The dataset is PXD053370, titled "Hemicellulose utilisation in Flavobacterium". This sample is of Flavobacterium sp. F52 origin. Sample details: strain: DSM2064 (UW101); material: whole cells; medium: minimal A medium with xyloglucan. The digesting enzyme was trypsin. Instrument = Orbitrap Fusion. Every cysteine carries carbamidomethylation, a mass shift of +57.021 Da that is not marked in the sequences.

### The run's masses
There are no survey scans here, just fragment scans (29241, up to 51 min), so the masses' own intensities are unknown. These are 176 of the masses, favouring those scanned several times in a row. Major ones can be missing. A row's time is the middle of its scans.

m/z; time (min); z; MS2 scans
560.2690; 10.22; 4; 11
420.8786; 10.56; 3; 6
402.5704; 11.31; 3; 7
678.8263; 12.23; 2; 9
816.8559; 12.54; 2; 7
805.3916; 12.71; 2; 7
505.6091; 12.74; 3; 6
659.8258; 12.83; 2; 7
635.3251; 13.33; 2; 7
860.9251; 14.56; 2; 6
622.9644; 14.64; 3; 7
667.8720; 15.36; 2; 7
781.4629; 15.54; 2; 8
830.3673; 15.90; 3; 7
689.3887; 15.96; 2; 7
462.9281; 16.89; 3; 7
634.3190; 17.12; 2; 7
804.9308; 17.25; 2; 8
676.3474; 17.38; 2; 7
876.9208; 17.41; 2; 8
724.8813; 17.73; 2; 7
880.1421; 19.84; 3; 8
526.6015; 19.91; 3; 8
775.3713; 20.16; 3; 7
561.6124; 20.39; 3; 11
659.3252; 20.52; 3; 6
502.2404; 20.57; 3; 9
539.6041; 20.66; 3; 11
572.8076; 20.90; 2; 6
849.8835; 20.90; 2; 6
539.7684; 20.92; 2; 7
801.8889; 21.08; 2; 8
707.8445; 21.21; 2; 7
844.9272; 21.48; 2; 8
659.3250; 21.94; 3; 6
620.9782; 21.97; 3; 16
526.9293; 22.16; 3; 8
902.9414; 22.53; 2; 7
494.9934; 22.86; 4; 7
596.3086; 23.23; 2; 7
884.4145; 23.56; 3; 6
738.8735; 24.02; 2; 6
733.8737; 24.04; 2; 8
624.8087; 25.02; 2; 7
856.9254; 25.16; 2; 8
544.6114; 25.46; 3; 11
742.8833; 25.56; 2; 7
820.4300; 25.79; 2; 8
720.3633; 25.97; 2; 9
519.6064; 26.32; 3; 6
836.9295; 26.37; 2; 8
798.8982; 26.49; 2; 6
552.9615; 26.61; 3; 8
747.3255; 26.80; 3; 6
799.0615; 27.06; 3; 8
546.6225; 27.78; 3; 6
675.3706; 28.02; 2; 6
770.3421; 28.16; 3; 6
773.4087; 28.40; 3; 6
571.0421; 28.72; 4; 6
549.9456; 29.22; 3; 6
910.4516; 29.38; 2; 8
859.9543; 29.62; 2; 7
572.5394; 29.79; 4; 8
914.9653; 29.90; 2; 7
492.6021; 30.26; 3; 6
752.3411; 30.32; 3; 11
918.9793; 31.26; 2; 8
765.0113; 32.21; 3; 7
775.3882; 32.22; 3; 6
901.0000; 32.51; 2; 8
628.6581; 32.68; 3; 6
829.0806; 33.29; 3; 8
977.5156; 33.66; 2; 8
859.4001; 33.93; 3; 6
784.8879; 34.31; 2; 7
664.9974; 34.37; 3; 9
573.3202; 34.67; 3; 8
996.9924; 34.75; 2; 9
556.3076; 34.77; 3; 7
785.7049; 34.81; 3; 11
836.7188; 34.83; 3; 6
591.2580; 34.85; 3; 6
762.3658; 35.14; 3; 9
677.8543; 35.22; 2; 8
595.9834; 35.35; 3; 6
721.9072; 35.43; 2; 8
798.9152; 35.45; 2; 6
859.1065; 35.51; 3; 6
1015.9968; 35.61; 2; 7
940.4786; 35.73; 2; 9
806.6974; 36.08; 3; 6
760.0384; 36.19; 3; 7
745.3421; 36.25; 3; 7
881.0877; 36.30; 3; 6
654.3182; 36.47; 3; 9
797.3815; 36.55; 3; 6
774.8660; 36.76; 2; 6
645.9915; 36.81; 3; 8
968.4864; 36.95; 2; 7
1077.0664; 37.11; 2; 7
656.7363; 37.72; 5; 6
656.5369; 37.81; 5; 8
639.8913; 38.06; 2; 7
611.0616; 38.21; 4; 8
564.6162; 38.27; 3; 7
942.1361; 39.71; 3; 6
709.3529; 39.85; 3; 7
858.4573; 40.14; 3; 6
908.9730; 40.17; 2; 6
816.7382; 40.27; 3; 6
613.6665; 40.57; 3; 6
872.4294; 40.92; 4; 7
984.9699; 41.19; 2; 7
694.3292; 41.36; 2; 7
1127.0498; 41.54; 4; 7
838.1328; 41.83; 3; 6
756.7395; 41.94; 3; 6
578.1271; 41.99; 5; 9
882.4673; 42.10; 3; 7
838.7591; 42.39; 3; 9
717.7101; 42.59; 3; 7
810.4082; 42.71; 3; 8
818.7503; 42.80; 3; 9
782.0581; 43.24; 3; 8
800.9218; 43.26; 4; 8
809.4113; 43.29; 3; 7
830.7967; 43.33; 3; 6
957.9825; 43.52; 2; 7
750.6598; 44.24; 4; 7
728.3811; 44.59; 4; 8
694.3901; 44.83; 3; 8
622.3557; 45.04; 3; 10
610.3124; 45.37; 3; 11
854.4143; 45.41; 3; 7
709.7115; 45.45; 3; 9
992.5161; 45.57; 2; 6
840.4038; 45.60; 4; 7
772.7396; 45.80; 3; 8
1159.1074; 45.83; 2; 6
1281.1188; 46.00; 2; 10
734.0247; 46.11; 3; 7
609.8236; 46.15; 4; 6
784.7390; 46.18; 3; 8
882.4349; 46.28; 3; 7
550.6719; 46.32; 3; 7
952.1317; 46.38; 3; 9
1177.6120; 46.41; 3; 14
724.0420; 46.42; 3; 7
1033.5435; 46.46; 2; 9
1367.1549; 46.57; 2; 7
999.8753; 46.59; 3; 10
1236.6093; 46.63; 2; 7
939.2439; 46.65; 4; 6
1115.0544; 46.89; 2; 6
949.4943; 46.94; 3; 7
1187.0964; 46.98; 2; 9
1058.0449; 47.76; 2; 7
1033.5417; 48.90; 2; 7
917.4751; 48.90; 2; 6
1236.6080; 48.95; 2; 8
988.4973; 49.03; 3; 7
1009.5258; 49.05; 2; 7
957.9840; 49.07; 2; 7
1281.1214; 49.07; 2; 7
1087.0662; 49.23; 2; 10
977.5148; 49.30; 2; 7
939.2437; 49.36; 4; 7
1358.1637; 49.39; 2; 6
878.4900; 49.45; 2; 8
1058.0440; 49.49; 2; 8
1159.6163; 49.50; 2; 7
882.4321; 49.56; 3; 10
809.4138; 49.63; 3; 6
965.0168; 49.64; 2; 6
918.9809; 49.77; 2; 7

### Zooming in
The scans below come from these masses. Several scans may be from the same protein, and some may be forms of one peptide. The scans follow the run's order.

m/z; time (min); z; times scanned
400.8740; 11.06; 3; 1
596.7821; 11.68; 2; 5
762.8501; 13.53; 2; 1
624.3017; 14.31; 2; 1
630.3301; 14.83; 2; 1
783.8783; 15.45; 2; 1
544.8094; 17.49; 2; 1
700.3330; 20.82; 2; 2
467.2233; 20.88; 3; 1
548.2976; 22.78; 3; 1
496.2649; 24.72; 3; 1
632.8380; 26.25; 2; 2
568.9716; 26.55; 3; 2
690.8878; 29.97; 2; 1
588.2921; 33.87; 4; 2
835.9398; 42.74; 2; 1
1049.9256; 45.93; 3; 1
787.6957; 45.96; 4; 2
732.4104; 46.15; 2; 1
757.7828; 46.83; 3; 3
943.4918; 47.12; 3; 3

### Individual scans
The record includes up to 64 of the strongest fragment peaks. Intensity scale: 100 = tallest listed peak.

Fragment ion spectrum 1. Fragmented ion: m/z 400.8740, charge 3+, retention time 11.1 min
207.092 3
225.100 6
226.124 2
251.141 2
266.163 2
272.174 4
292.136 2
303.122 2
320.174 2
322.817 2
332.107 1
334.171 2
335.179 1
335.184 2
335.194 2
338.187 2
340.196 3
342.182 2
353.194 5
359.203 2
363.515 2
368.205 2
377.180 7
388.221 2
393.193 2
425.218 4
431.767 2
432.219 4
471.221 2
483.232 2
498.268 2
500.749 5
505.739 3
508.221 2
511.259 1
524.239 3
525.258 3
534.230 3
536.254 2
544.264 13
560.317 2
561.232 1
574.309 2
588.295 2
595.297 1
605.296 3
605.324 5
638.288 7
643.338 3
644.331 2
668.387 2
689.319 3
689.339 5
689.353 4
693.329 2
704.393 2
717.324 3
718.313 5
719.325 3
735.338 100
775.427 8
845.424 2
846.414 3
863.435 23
Assignments: {"377.180": "y3", "524.239": "y4", "638.288": "y5", "735.338": "y6", "863.435": "y7", "432.219": "y7(2+)", "500.749": "y8(2+)", "334.171": "y8(3+)", "544.264": "y9(2+)", "338.187": "b3", "717.324": "y6-H2O", "718.313": "y6-NH3", "845.424": "y7-H2O", "846.414": "y7-NH3", "320.174": "b3-H2O", "335.179": "int. SHK-H2O", "340.196": "int. KPN", "353.194": "int. SHK", "561.232": "int. PNFSD"}
Interpretation: ISHKPNFSDR
How sure: 99%

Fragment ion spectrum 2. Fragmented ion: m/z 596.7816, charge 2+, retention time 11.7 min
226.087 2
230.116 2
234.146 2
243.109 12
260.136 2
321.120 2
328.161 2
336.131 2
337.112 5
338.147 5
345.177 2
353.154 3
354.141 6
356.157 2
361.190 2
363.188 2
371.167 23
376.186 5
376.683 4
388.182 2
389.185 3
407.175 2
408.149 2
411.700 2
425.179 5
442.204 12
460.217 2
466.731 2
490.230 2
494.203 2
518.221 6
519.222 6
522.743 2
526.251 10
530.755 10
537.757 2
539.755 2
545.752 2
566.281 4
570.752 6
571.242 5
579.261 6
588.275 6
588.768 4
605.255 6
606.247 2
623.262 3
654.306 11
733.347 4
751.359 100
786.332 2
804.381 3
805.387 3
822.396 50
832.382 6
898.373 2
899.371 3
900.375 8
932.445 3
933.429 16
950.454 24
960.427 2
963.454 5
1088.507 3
Assignments: {"234.146": "y2", "363.188": "y3", "526.251": "y4", "654.306": "y6", "751.359": "y7", "376.186": "y7(2+)", "822.396": "y8", "411.700": "y8(2+)", "950.454": "y9", "539.755": "y10(2+)", "243.109": "b2", "371.167": "b3", "442.204": "b4", "345.177": "y3-H2O", "733.347": "y7-H2O", "804.381": "y8-H2O", "805.387": "y8-NH3", "932.445": "y9-H2O", "933.429": "y9-NH3", "466.731": "y9-H2O(2+)", "530.755": "y10-H2O(2+)", "353.154": "b3-H2O", "354.141": "b3-NH3", "425.179": "b4-NH3", "579.261": "b6-NH3", "588.275": "precursor-NH3(2+)", "328.161": "int. QQA", "518.221": "int. PGAYE", "605.255": "int. PGAYES"}
Interpretation: NQQAPGAYESK
How sure: 99%

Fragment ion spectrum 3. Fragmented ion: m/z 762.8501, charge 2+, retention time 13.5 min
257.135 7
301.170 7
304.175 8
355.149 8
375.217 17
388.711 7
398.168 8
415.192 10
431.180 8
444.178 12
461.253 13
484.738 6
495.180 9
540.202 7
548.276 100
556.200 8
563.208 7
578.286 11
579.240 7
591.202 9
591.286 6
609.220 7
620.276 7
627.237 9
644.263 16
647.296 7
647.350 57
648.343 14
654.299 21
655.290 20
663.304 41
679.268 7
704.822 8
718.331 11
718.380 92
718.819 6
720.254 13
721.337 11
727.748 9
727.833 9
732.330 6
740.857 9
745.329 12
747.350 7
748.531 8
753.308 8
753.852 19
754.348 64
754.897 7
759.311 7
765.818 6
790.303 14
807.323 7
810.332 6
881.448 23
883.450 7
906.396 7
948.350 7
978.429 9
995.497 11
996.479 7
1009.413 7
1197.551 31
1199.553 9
Assignments: {"461.253": "y4", "548.276": "y5", "647.350": "y6", "718.380": "y7", "881.448": "y8", "995.497": "y9", "1197.551": "y11", "663.304": "y12(2+)", "415.192": "b4", "644.263": "b6", "807.323": "b7", "654.299": "y12-H2O(2+)", "718.331": "y13-H2O(2+)", "718.819": "y13-NH3(2+)", "398.168": "b4-NH3", "627.237": "b6-NH3", "790.303": "b7-NH3", "753.852": "precursor-H2O(2+)", "754.348": "precursor-NH3(2+)"}
Interpretation: AQQSDNYAVSSAQR
How sure: 99%

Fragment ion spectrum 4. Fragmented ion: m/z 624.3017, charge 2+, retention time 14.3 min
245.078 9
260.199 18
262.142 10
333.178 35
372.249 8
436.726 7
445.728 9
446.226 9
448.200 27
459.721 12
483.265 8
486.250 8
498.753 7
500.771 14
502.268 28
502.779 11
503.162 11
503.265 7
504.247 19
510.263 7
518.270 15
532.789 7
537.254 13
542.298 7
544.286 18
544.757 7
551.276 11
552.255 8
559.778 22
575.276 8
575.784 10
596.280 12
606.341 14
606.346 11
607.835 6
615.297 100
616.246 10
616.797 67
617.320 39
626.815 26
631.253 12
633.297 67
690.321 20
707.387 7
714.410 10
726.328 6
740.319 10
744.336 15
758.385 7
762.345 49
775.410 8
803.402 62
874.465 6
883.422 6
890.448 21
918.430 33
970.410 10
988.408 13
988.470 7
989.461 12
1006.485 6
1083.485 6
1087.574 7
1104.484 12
Assignments: {"260.199": "y2", "633.297": "y5", "762.345": "y6", "890.448": "y7", "445.728": "y7(2+)", "502.268": "y8(2+)", "559.778": "y9(2+)", "245.078": "b2", "486.250": "b4", "615.297": "b5", "988.408": "b8", "744.336": "y6-H2O", "436.726": "y7-H2O(2+)", "551.276": "y9-NH3(2+)", "970.410": "b8-H2O", "1083.485": "b9-H2O", "503.162": "int. EDEE", "446.226": "y7(2+) iso1"}
Interpretation: EDLKEDEEIK
How sure: 99%

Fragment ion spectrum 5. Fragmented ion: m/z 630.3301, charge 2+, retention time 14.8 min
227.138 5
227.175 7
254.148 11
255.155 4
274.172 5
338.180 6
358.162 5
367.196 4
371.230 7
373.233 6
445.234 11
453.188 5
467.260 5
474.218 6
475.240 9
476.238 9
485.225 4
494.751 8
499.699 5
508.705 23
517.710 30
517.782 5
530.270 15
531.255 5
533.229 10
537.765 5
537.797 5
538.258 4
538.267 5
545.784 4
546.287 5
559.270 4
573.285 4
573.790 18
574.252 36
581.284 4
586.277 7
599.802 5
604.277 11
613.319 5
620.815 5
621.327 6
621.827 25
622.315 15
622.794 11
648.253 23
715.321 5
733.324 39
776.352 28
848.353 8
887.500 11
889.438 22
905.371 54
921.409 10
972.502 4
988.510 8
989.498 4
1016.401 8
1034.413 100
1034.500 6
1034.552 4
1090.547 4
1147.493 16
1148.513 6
Assignments: {"533.229": "y4", "648.253": "y5", "776.352": "y6", "889.438": "y7", "988.510": "y8", "494.751": "y8(2+)", "530.270": "y9(2+)", "573.790": "y10(2+)", "371.230": "b4", "254.148": "b3-H2O", "621.327": "precursor-H2O(2+)", "621.827": "precursor-NH3(2+)"}
Interpretation: LSAVLKDENDR
How sure: 99%

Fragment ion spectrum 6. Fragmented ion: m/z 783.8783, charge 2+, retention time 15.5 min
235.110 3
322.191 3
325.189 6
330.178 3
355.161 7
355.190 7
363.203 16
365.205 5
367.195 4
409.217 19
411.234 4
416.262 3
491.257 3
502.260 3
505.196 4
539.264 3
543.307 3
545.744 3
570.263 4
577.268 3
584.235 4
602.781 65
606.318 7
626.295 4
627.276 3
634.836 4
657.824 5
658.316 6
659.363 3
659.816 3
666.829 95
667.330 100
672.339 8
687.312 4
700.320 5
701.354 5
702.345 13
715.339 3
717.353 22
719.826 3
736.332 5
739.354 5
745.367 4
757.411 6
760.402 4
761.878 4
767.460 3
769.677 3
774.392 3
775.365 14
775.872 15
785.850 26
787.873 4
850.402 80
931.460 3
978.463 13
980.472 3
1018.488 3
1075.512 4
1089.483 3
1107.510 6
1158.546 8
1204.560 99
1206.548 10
Assignments: {"322.191": "y2", "409.217": "y3", "850.402": "y7", "978.463": "y8", "1107.510": "y9", "1204.560": "y10", "602.781": "y10(2+)", "666.829": "y11(2+)", "702.345": "y12(2+)", "235.110": "b2", "363.203": "b3", "717.353": "b6", "1158.546": "b10", "736.332": "y6-NH3", "1089.483": "y9-H2O", "545.744": "y9-NH3(2+)", "657.824": "y11-H2O(2+)", "658.316": "y11-NH3(2+)", "700.320": "b6-NH3", "775.365": "precursor-NH3(2+)", "355.161": "int. PEQ", "667.330": "y11(2+) iso1", "775.872": "precursor-NH3(2+) iso1"}
Interpretation: YAKPEQPQTDSFR
How sure: 99%

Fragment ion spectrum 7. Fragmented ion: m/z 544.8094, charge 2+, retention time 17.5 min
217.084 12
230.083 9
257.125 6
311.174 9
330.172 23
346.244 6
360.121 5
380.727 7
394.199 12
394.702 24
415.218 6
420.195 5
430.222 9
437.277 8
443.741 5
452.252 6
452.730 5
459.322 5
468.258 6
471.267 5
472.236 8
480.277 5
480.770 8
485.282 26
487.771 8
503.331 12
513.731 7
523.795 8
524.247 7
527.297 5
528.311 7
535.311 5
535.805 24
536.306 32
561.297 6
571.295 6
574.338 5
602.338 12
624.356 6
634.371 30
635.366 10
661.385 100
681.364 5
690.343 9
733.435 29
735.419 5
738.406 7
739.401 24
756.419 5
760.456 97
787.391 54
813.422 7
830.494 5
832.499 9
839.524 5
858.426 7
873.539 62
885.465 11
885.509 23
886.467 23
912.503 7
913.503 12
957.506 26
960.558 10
Assignments: {"503.331": "y4", "634.371": "y5", "733.435": "y6", "832.499": "y7", "960.558": "y9", "257.125": "b3", "535.805": "precursor-H2O(2+)", "536.306": "precursor-NH3(2+)"}
Interpretation: QGAVVMSLKR
How sure: 90%
Source protein: ACT_7 domain containing protein (BB050_01407, A0A1G5BJH3, Flavobacterium anhuiense)

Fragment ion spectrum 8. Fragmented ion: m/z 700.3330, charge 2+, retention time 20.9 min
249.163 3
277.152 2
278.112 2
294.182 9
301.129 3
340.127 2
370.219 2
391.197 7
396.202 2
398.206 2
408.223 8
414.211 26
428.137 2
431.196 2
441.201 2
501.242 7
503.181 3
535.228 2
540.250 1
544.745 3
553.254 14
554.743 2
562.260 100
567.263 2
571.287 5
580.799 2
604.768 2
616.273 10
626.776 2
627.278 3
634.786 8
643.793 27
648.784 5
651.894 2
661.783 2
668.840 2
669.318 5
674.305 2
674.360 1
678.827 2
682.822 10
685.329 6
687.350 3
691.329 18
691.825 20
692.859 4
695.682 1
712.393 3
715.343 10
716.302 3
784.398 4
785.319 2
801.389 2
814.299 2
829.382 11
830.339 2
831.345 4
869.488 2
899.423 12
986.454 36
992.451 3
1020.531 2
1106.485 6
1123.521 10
Assignments: {"294.182": "y2", "408.223": "y3", "571.287": "y4", "685.329": "y5", "784.398": "y6", "899.423": "y7", "986.454": "y8", "1123.521": "y9", "562.260": "y9(2+)", "643.793": "y10(2+)", "277.152": "b2", "414.211": "b3", "501.242": "b4", "616.273": "b5", "715.343": "b6", "829.382": "b7", "992.451": "b8", "1106.485": "b9", "627.278": "b10(2+)", "391.197": "y3-NH3", "553.254": "y9-H2O(2+)", "634.786": "y10-H2O(2+)", "396.202": "b3-H2O", "544.745": "b9-H2O(2+)", "249.163": "a2", "801.389": "a7", "691.329": "precursor-H2O(2+)", "691.825": "precursor-NH3(2+)", "278.112": "int. NY", "301.129": "int. YH", "340.127": "int. HSD"}
Interpretation: LYHSDVNYNFK
How sure: 99%

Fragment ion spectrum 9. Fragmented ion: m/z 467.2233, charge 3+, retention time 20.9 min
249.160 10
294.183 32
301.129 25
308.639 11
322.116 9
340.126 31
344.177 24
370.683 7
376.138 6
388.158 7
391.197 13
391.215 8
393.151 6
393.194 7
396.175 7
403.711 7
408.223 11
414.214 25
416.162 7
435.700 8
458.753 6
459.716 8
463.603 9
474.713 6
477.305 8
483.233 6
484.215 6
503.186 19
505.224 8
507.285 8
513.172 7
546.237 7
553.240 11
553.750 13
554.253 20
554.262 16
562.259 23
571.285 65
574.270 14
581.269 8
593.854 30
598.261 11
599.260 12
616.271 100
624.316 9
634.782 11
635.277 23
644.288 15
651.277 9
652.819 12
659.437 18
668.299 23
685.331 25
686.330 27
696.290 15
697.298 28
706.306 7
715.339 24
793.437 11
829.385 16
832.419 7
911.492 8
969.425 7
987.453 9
The same neutral mass as scan 8, in a different charge state and at about the same time. Shared peaks include scan 8's b5, b6, b7, y2, y3, y4, y5 and y9(2+).
Assignments: {"294.183": "y2", "408.223": "y3", "571.285": "y4", "685.331": "y5", "562.259": "y9(2+)", "414.214": "b3", "616.271": "b5", "308.639": "b5(2+)", "715.339": "b6", "829.385": "b7", "553.750": "b9(2+)", "391.197": "y3-NH3", "554.262": "y4-NH3", "668.299": "y5-NH3", "969.425": "y8-NH3", "634.782": "y10-H2O(2+)", "635.277": "y10-NH3(2+)", "483.233": "b4-H2O", "598.261": "b5-H2O", "249.160": "a2", "301.129": "int. YH", "322.116": "int. HSD-H2O", "340.126": "int. HSD", "388.158": "int. YHS", "503.186": "int. YHSD"}
Interpretation: LYHSDVNYNFK
How sure: 99%

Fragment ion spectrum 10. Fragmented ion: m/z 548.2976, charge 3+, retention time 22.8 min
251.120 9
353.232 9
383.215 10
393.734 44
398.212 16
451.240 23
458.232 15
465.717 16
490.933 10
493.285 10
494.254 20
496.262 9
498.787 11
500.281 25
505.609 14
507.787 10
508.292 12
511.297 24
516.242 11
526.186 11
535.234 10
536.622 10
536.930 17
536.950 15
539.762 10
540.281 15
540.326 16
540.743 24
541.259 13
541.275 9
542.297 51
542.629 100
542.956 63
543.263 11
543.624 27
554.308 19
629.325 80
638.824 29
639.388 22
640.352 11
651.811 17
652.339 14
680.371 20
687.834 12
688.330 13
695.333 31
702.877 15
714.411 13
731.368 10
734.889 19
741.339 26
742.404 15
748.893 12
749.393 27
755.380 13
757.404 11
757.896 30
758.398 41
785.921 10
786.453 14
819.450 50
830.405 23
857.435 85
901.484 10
Assignments: {"398.212": "y3", "511.297": "y4", "639.388": "y5", "786.453": "y6", "393.734": "y6(2+)", "901.484": "y7", "451.240": "y7(2+)", "507.787": "y8(2+)", "496.262": "y12(3+)", "500.281": "b4", "629.325": "b5", "742.404": "b6", "857.435": "b7", "680.371": "b11(2+)", "748.893": "b12(2+)", "493.285": "y4-H2O", "498.787": "y8-H2O(2+)", "734.889": "y12-H2O(2+)", "353.232": "b3-H2O", "714.411": "a6", "542.297": "precursor-H2O(3+)", "542.629": "precursor-NH3(3+)", "508.292": "y8(2+) iso1"}
Interpretation: RLTEELDFKLNHK
How sure: 99%
Source protein: ACT_7 domain containing protein (BB050_01407, A0A1G5BJH3, Flavobacterium anhuiense)

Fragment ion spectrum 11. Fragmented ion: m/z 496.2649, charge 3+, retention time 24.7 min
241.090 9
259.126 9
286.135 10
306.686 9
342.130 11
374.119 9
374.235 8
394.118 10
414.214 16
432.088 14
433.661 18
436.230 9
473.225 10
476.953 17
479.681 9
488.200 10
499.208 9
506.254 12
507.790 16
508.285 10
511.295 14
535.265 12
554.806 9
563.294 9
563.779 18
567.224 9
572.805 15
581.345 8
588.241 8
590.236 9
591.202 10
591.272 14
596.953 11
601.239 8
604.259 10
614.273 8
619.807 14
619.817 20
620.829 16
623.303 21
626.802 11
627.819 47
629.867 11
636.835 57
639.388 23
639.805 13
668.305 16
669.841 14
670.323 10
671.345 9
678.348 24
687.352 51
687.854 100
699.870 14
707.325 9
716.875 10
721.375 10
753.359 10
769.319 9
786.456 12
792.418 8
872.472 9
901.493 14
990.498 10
Relative to scan 10, the neutral mass is about 156.10 Da lighter. The peaks in common include that scan's y4, y5, y6, y7 and y8(2+). Shifted by that mass: scan 10's b5 to 473.225 (b4 here).
Assignments: {"511.295": "y4", "639.388": "y5", "786.456": "y6", "901.493": "y7", "507.790": "y8(2+)", "636.835": "y10(2+)", "687.352": "y11(2+)", "473.225": "b4", "627.819": "y10-H2O(2+)", "678.348": "y11-H2O(2+)"}
Interpretation: LTEELDFKLNHK
How sure: 99%
Source protein: ACT_7 domain containing protein (BB050_01407, A0A1G5BJH3, Flavobacterium anhuiense)

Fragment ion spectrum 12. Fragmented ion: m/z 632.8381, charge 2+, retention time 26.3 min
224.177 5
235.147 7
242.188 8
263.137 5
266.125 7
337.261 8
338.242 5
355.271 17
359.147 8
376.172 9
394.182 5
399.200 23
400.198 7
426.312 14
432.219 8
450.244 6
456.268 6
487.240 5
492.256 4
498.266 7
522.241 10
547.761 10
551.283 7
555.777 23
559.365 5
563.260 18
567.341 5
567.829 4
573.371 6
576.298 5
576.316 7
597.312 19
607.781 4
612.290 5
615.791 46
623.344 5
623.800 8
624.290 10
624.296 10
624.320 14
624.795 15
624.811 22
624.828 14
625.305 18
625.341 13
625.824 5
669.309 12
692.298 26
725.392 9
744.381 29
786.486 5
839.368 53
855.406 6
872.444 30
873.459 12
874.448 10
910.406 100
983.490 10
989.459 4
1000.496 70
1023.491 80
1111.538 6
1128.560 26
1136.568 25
Assignments: {"432.219": "y3", "563.260": "y4", "692.298": "y5", "839.368": "y6", "910.406": "y7", "1023.491": "y8", "1136.568": "y9", "242.188": "b2", "355.271": "b3", "426.312": "b4", "573.371": "b5", "224.177": "b2-H2O", "337.261": "b3-H2O", "338.242": "b3-NH3", "624.320": "precursor-NH3(2+)"}
Interpretation: KLIAFEMQER
How sure: 99%
Source protein: Aminomethyltransferase (gcvT, A0ABY0LHD1, Flavobacterium anhuiense)

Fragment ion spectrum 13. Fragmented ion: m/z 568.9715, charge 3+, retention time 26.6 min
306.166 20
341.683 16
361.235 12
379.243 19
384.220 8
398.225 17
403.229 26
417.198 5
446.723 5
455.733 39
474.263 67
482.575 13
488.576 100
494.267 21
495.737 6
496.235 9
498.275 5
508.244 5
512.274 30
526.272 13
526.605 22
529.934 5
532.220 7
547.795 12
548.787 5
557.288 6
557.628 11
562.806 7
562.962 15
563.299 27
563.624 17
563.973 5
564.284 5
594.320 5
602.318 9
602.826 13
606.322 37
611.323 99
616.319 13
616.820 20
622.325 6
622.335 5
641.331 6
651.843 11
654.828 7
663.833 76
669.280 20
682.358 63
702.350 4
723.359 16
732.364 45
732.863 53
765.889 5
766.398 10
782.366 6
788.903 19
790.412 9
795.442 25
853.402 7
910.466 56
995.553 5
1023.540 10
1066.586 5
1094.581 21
Assignments: -
Interpretation: no reliable match

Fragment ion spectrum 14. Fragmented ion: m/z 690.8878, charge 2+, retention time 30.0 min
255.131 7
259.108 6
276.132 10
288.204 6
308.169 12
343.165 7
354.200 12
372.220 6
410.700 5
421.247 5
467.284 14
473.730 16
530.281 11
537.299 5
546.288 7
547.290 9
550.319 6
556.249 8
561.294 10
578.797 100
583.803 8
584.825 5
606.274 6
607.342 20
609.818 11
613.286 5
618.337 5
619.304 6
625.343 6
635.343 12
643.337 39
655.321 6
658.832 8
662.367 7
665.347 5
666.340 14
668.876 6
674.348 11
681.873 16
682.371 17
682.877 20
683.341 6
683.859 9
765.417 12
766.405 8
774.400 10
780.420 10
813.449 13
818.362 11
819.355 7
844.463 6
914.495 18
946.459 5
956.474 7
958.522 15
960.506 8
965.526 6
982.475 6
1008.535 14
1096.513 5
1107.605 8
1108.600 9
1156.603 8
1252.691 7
Assignments: {"537.299": "y4", "666.340": "y5", "765.417": "y6", "965.526": "y8", "1252.691": "y11", "844.463": "b8", "958.522": "b9", "561.294": "b10(2+)", "618.337": "y11-NH3(2+)", "681.873": "precursor-H2O(2+)", "682.371": "precursor-NH3(2+)", "682.877": "precursor-NH3(2+) iso1"}
Interpretation: KTVSSIVENYIK
How sure: 99%
Source protein: ACT_7 domain containing protein (BB050_01407, A0A1G5BJH3, Flavobacterium anhuiense)

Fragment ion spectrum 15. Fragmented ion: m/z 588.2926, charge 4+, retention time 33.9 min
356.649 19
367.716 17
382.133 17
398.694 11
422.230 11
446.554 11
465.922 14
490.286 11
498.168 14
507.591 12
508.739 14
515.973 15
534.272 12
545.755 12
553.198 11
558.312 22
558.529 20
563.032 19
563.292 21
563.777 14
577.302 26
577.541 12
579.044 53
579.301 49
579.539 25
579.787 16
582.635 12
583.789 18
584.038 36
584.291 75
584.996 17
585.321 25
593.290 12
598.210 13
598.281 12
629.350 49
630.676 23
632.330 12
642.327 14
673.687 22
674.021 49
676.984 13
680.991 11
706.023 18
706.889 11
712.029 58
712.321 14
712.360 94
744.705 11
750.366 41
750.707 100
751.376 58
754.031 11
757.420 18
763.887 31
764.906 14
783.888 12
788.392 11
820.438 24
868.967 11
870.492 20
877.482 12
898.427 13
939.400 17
Assignments: {"558.312": "y4", "629.350": "y5", "757.420": "y6", "870.492": "y7", "642.327": "y10(2+)", "763.887": "y12(2+)", "820.438": "y13(2+)", "584.996": "y14(3+)", "630.676": "y15(3+)", "673.687": "y16(3+)", "712.029": "y17(3+)", "534.272": "y17(4+)", "750.366": "y18(3+)", "563.032": "y18(4+)", "598.210": "b5", "939.400": "b8", "598.281": "b15(3+)", "583.789": "precursor-H2O(4+)", "584.038": "precursor-NH3(4+)", "382.133": "int. DEH", "584.291": "precursor-NH3(4+) iso1", "674.021": "y16(3+) iso1", "712.360": "y17(3+) iso1", "750.707": "y18(3+) iso1"}
Interpretation: TDDEHLLDKEFHLQAFVHR
How sure: 99%

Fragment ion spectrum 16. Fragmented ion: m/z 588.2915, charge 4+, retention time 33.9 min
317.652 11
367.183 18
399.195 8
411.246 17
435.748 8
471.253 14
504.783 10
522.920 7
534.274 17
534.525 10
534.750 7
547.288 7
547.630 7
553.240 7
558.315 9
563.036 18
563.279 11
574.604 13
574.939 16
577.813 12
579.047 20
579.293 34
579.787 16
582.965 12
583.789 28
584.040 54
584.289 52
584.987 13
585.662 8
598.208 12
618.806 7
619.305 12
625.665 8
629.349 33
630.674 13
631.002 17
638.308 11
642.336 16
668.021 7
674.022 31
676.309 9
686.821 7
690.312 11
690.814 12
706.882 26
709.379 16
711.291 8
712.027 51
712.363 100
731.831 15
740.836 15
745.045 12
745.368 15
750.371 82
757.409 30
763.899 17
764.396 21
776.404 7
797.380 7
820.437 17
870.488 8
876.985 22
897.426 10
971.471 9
Same precursor as scan 15 and at about the same time. Shared peaks include that scan's y10(2+), y12(2+), y13(2+), y14(3+), y15(3+), y17(3+), y17(4+) and y18(3+).
Assignments: {"411.246": "y3", "558.315": "y4", "629.349": "y5", "757.409": "y6", "870.488": "y7", "435.748": "y7(2+)", "577.813": "y9(2+)", "642.336": "y10(2+)", "471.253": "y11(3+)", "763.899": "y12(2+)", "820.437": "y13(2+)", "547.288": "y13(3+)", "876.985": "y14(2+)", "584.987": "y14(3+)", "630.674": "y15(3+)", "712.027": "y17(3+)", "534.274": "y17(4+)", "750.371": "y18(3+)", "598.208": "b5", "711.291": "b6", "740.836": "b12(2+)", "797.380": "b13(2+)", "574.604": "b14(3+)", "731.831": "b12-H2O(2+)", "583.789": "precursor-H2O(4+)", "584.040": "precursor-NH3(4+)", "534.525": "y17(4+) iso1", "574.939": "b14(3+) iso1", "584.289": "precursor-NH3(4+) iso1", "712.363": "y17(3+) iso1", "764.396": "y12(2+) iso1"}
Interpretation: TDDEHLLDKEFHLQAFVHR
How sure: 99%

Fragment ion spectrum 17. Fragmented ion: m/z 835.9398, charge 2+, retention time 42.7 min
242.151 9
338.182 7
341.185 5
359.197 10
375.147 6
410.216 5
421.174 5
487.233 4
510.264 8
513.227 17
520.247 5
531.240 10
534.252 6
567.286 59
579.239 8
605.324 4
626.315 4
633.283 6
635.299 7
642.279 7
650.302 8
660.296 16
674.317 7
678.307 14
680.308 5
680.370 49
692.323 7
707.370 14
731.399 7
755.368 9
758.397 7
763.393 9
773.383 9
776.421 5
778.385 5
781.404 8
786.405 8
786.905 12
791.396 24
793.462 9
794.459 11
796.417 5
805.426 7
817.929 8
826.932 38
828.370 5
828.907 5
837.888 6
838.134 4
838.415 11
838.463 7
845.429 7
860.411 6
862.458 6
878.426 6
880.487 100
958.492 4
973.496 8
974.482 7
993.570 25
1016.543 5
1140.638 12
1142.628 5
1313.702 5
Assignments: {"338.182": "y2", "510.264": "y4", "567.286": "y5", "680.370": "y6", "793.462": "y7", "880.487": "y8", "993.570": "y9", "1140.638": "y10", "707.370": "y13(2+)", "786.405": "y15(2+)", "531.240": "b6", "678.307": "b7", "791.396": "b8", "878.426": "b9", "776.421": "y7-NH3", "341.185": "b4-H2O", "513.227": "b6-H2O", "660.296": "b7-H2O", "773.383": "b8-H2O", "860.411": "b9-H2O", "973.496": "b10-H2O", "763.393": "a8", "826.932": "precursor-H2O(2+)", "375.147": "int. TTGD", "421.174": "int. TGDF", "786.905": "y15(2+) iso1"}
Interpretation: VGTTGDFISLLGTAYR
How sure: 99%

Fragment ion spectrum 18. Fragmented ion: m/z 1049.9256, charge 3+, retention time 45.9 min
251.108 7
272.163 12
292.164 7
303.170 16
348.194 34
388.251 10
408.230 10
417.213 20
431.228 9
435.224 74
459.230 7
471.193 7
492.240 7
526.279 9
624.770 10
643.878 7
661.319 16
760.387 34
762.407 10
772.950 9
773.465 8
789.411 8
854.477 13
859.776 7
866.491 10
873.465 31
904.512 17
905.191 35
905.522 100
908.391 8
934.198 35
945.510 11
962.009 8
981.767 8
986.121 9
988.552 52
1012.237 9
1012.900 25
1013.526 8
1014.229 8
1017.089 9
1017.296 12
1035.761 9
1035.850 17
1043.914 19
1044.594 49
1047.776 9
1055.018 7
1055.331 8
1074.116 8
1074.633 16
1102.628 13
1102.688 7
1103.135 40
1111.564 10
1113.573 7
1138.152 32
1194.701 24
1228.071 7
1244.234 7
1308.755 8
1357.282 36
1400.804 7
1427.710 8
Assignments: {"388.251": "y3", "772.950": "y13(2+)", "854.477": "y14(2+)", "1017.089": "y17(2+)", "1074.116": "y18(2+)", "1102.628": "y19(2+)", "1138.152": "y20(2+)", "1194.701": "y21(2+)", "1244.234": "y22(2+)", "1308.755": "y23(2+)", "1357.282": "y24(2+)", "1400.804": "y25(2+)", "934.198": "y25(3+)", "988.552": "y26(3+)", "1012.237": "y27(3+)", "348.194": "b3", "435.224": "b4", "661.319": "b6", "760.387": "b7", "873.465": "b8", "866.491": "b16(2+)", "417.213": "b4-H2O", "1043.914": "precursor-H2O(3+)"}
Interpretation: IAYSPEVIAGNIIVYKPIENLYVSLLQK
How sure: 90%

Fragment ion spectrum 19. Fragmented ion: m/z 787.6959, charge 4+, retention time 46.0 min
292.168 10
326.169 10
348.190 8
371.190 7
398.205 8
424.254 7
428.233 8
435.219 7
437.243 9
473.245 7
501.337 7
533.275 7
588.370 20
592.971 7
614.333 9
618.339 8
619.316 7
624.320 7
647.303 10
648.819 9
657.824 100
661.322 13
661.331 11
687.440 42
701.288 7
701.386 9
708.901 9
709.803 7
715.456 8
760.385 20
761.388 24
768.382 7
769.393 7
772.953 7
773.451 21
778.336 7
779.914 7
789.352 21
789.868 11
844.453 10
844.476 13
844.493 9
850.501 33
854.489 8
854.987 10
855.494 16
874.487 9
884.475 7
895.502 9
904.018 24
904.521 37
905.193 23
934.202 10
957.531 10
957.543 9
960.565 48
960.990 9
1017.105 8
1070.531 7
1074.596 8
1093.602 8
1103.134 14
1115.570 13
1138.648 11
Same neutral mass as scan 18, at another charge and at about the same time. The peaks in common include scan 18's b3, b4, b6, b7, y13(2+), y14(2+), y17(2+) and y25(3+).
Assignments: {"501.337": "y4", "588.370": "y5", "687.440": "y6", "850.501": "y7", "708.901": "y12(2+)", "772.953": "y13(2+)", "854.489": "y14(2+)", "904.018": "y15(2+)", "960.565": "y16(2+)", "1017.105": "y17(2+)", "905.193": "y24(3+)", "934.202": "y25(3+)", "348.190": "b3", "435.219": "b4", "661.322": "b6", "760.385": "b7", "1115.570": "b11", "895.502": "y15-NH3(2+)", "326.169": "int. PEV", "854.987": "y14(2+) iso1", "855.494": "y14(2+) iso2", "904.521": "y15(2+) iso1"}
Interpretation: IAYSPEVIAGNIIVYKPIENLYVSLLQK
How sure: 99%

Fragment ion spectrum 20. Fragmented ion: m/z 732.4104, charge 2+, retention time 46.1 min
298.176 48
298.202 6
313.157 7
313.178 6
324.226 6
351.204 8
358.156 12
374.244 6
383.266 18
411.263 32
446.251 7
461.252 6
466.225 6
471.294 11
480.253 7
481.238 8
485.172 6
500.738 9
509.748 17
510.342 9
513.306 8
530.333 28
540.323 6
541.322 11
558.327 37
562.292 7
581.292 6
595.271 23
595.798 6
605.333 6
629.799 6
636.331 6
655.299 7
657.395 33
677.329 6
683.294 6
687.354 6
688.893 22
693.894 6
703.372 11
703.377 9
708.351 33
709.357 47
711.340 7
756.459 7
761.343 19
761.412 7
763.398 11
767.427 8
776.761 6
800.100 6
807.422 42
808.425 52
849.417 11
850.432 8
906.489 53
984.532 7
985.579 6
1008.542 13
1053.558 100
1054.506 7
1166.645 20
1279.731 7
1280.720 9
Assignments: {"351.204": "y3", "595.271": "y5", "708.351": "y6", "807.422": "y7", "906.489": "y8", "1053.558": "y9", "1166.645": "y10", "1279.731": "y11", "688.893": "y12(2+)", "298.176": "b3", "411.263": "b4", "558.327": "b5", "657.395": "b6", "756.459": "b7", "540.323": "b5-H2O", "383.266": "a4", "530.333": "a5", "324.226": "int. PLL", "374.244": "int. LLF", "471.294": "int. PLLF"}
Interpretation: SPLLFVVIDEFGK
How sure: 99%

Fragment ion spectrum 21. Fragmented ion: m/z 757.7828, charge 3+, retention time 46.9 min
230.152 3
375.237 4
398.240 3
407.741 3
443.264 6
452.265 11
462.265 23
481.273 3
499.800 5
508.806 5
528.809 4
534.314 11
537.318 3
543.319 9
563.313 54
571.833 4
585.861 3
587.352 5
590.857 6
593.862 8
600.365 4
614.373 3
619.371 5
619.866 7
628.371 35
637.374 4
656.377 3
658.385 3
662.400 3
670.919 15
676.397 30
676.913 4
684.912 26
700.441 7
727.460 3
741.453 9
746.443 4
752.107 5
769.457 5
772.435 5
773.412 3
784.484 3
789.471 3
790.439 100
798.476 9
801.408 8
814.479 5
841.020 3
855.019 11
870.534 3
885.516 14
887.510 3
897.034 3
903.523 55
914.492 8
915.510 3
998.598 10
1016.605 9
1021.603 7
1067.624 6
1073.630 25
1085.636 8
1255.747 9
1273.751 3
Assignments: {"375.237": "y3", "462.265": "y4", "563.313": "y5", "676.397": "y6", "790.439": "y7", "903.523": "y8", "452.265": "y8(2+)", "1016.605": "y9", "508.806": "y9(2+)", "1073.630": "y10", "537.318": "y10(2+)", "593.862": "y11(2+)", "1273.751": "y12", "637.374": "y12(2+)", "1021.603": "y19(2+)", "230.152": "b2", "587.352": "b5", "700.441": "b6", "814.479": "b7", "407.741": "b7(2+)", "885.516": "b8", "443.264": "b8(2+)", "998.598": "b9", "499.800": "b9(2+)", "1085.636": "b10", "543.319": "b10(2+)", "1255.747": "b12", "628.371": "b12(2+)", "684.912": "b13(2+)", "741.453": "b14(2+)", "798.476": "b15(2+)", "855.019": "b16(2+)", "658.385": "y6-H2O", "772.435": "y7-H2O", "773.412": "y7-NH3", "528.809": "y10-NH3(2+)", "1067.624": "b10-H2O", "534.314": "b10-H2O(2+)", "590.857": "b11-H2O(2+)", "619.371": "b12-H2O(2+)", "789.471": "b15-H2O(2+)", "897.034": "b17-NH3(2+)", "752.107": "precursor-NH3(3+)", "398.240": "int. GIIN", "656.377": "int. PFLLNA"}
Interpretation: TKPFLLNALSLGIINLTSLSR
How sure: 99%
Source protein: ACT_7 domain containing protein (BB050_01407, A0A1G5BJH3, Flavobacterium anhuiense)

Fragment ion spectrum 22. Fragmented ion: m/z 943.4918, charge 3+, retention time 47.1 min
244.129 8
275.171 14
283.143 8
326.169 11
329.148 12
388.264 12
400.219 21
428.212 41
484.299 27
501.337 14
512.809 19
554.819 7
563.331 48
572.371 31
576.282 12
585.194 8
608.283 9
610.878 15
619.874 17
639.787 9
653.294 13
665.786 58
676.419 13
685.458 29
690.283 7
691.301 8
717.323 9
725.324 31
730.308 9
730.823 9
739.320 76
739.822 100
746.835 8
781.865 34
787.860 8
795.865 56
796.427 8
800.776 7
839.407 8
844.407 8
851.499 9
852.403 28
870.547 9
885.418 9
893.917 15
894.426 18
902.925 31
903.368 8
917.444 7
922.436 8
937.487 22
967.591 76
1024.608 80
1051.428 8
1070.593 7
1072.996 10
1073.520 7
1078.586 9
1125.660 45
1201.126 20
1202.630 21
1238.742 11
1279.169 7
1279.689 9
Assignments: {"275.171": "y2", "501.337": "y4", "572.371": "y5", "685.458": "y6", "870.547": "y8", "967.591": "y9", "484.299": "y9(2+)", "1024.608": "y10", "512.809": "y10(2+)", "1125.660": "y11", "563.331": "y11(2+)", "1238.742": "y12", "619.874": "y12(2+)", "676.419": "y13(2+)", "1201.126": "y22(2+)", "1279.169": "y24(2+)", "329.148": "b4", "428.212": "b5", "665.786": "b13(2+)", "739.320": "b14(2+)", "795.865": "b15(2+)", "852.403": "b16(2+)", "902.925": "b17(2+)", "554.819": "y11-NH3(2+)", "730.308": "b14-H2O(2+)", "893.917": "b17-H2O(2+)", "894.426": "b17-NH3(2+)", "922.436": "b18-H2O(2+)", "244.129": "a3", "400.219": "a5", "937.487": "precursor-H2O(3+)", "739.822": "b14(2+) iso1"}
Interpretation: N[+0.9840]GVGVFDVSHMGEFLLTGPNALALIQK
How sure: 95%
Source protein: Aminomethyltransferase (gcvT, A0ABY0LHD1, Flavobacterium anhuiense)

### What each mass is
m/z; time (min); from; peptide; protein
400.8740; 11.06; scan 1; ISHKPNFSDR; -
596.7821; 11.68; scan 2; NQQAPGAYESK; -
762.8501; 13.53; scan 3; AQQSDNYAVSSAQR; -
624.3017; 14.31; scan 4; EDLKEDEEIK; -
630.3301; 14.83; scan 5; LSAVLKDENDR; -
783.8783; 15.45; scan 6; YAKPEQPQTDSFR; -
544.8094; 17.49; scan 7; QGAVVMSLKR; ACT_7 domain containing protein (A0A1G5BJH3)
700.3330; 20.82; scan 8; LYHSDVNYNFK; -
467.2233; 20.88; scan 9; LYHSDVNYNFK; -
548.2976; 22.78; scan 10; RLTEELDFKLNHK; ACT_7 domain containing protein (A0A1G5BJH3)
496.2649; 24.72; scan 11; LTEELDFKLNHK; ACT_7 domain containing protein (A0A1G5BJH3)
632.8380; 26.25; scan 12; KLIAFEMQER; gcvT
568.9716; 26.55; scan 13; unknown; -
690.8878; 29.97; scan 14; KTVSSIVENYIK; ACT_7 domain containing protein (A0A1G5BJH3)
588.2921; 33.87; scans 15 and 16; TDDEHLLDKEFHLQAFVHR; -
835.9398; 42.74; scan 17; VGTTGDFISLLGTAYR; -
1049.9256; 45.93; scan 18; IAYSPEVIAGNIIVYKPIENLYVSLLQK; -
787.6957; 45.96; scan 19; IAYSPEVIAGNIIVYKPIENLYVSLLQK; -
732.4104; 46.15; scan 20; SPLLFVVIDEFGK; -
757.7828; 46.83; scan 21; TKPFLLNALSLGIINLTSLSR; ACT_7 domain containing protein (A0A1G5BJH3)
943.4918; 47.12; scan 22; N[+0.9840]GVGVFDVSHMGEFLLTGPNALALIQK; gcvT

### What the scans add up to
- Scans 7, 10, 11, 14 and 21: 5 peptides of ACT_7 domain containing protein (BB050_01407, A0A1G5BJH3, Flavobacterium anhuiense). These scans cover residues 2-34 and 50-71 of its 218 residues.
- Scans 12 and 22: 2 peptides of Aminomethyltransferase (gcvT, A0ABY0LHD1, Flavobacterium anhuiense). These scans cover residues 41-67 and 281-290 of its 360 residues.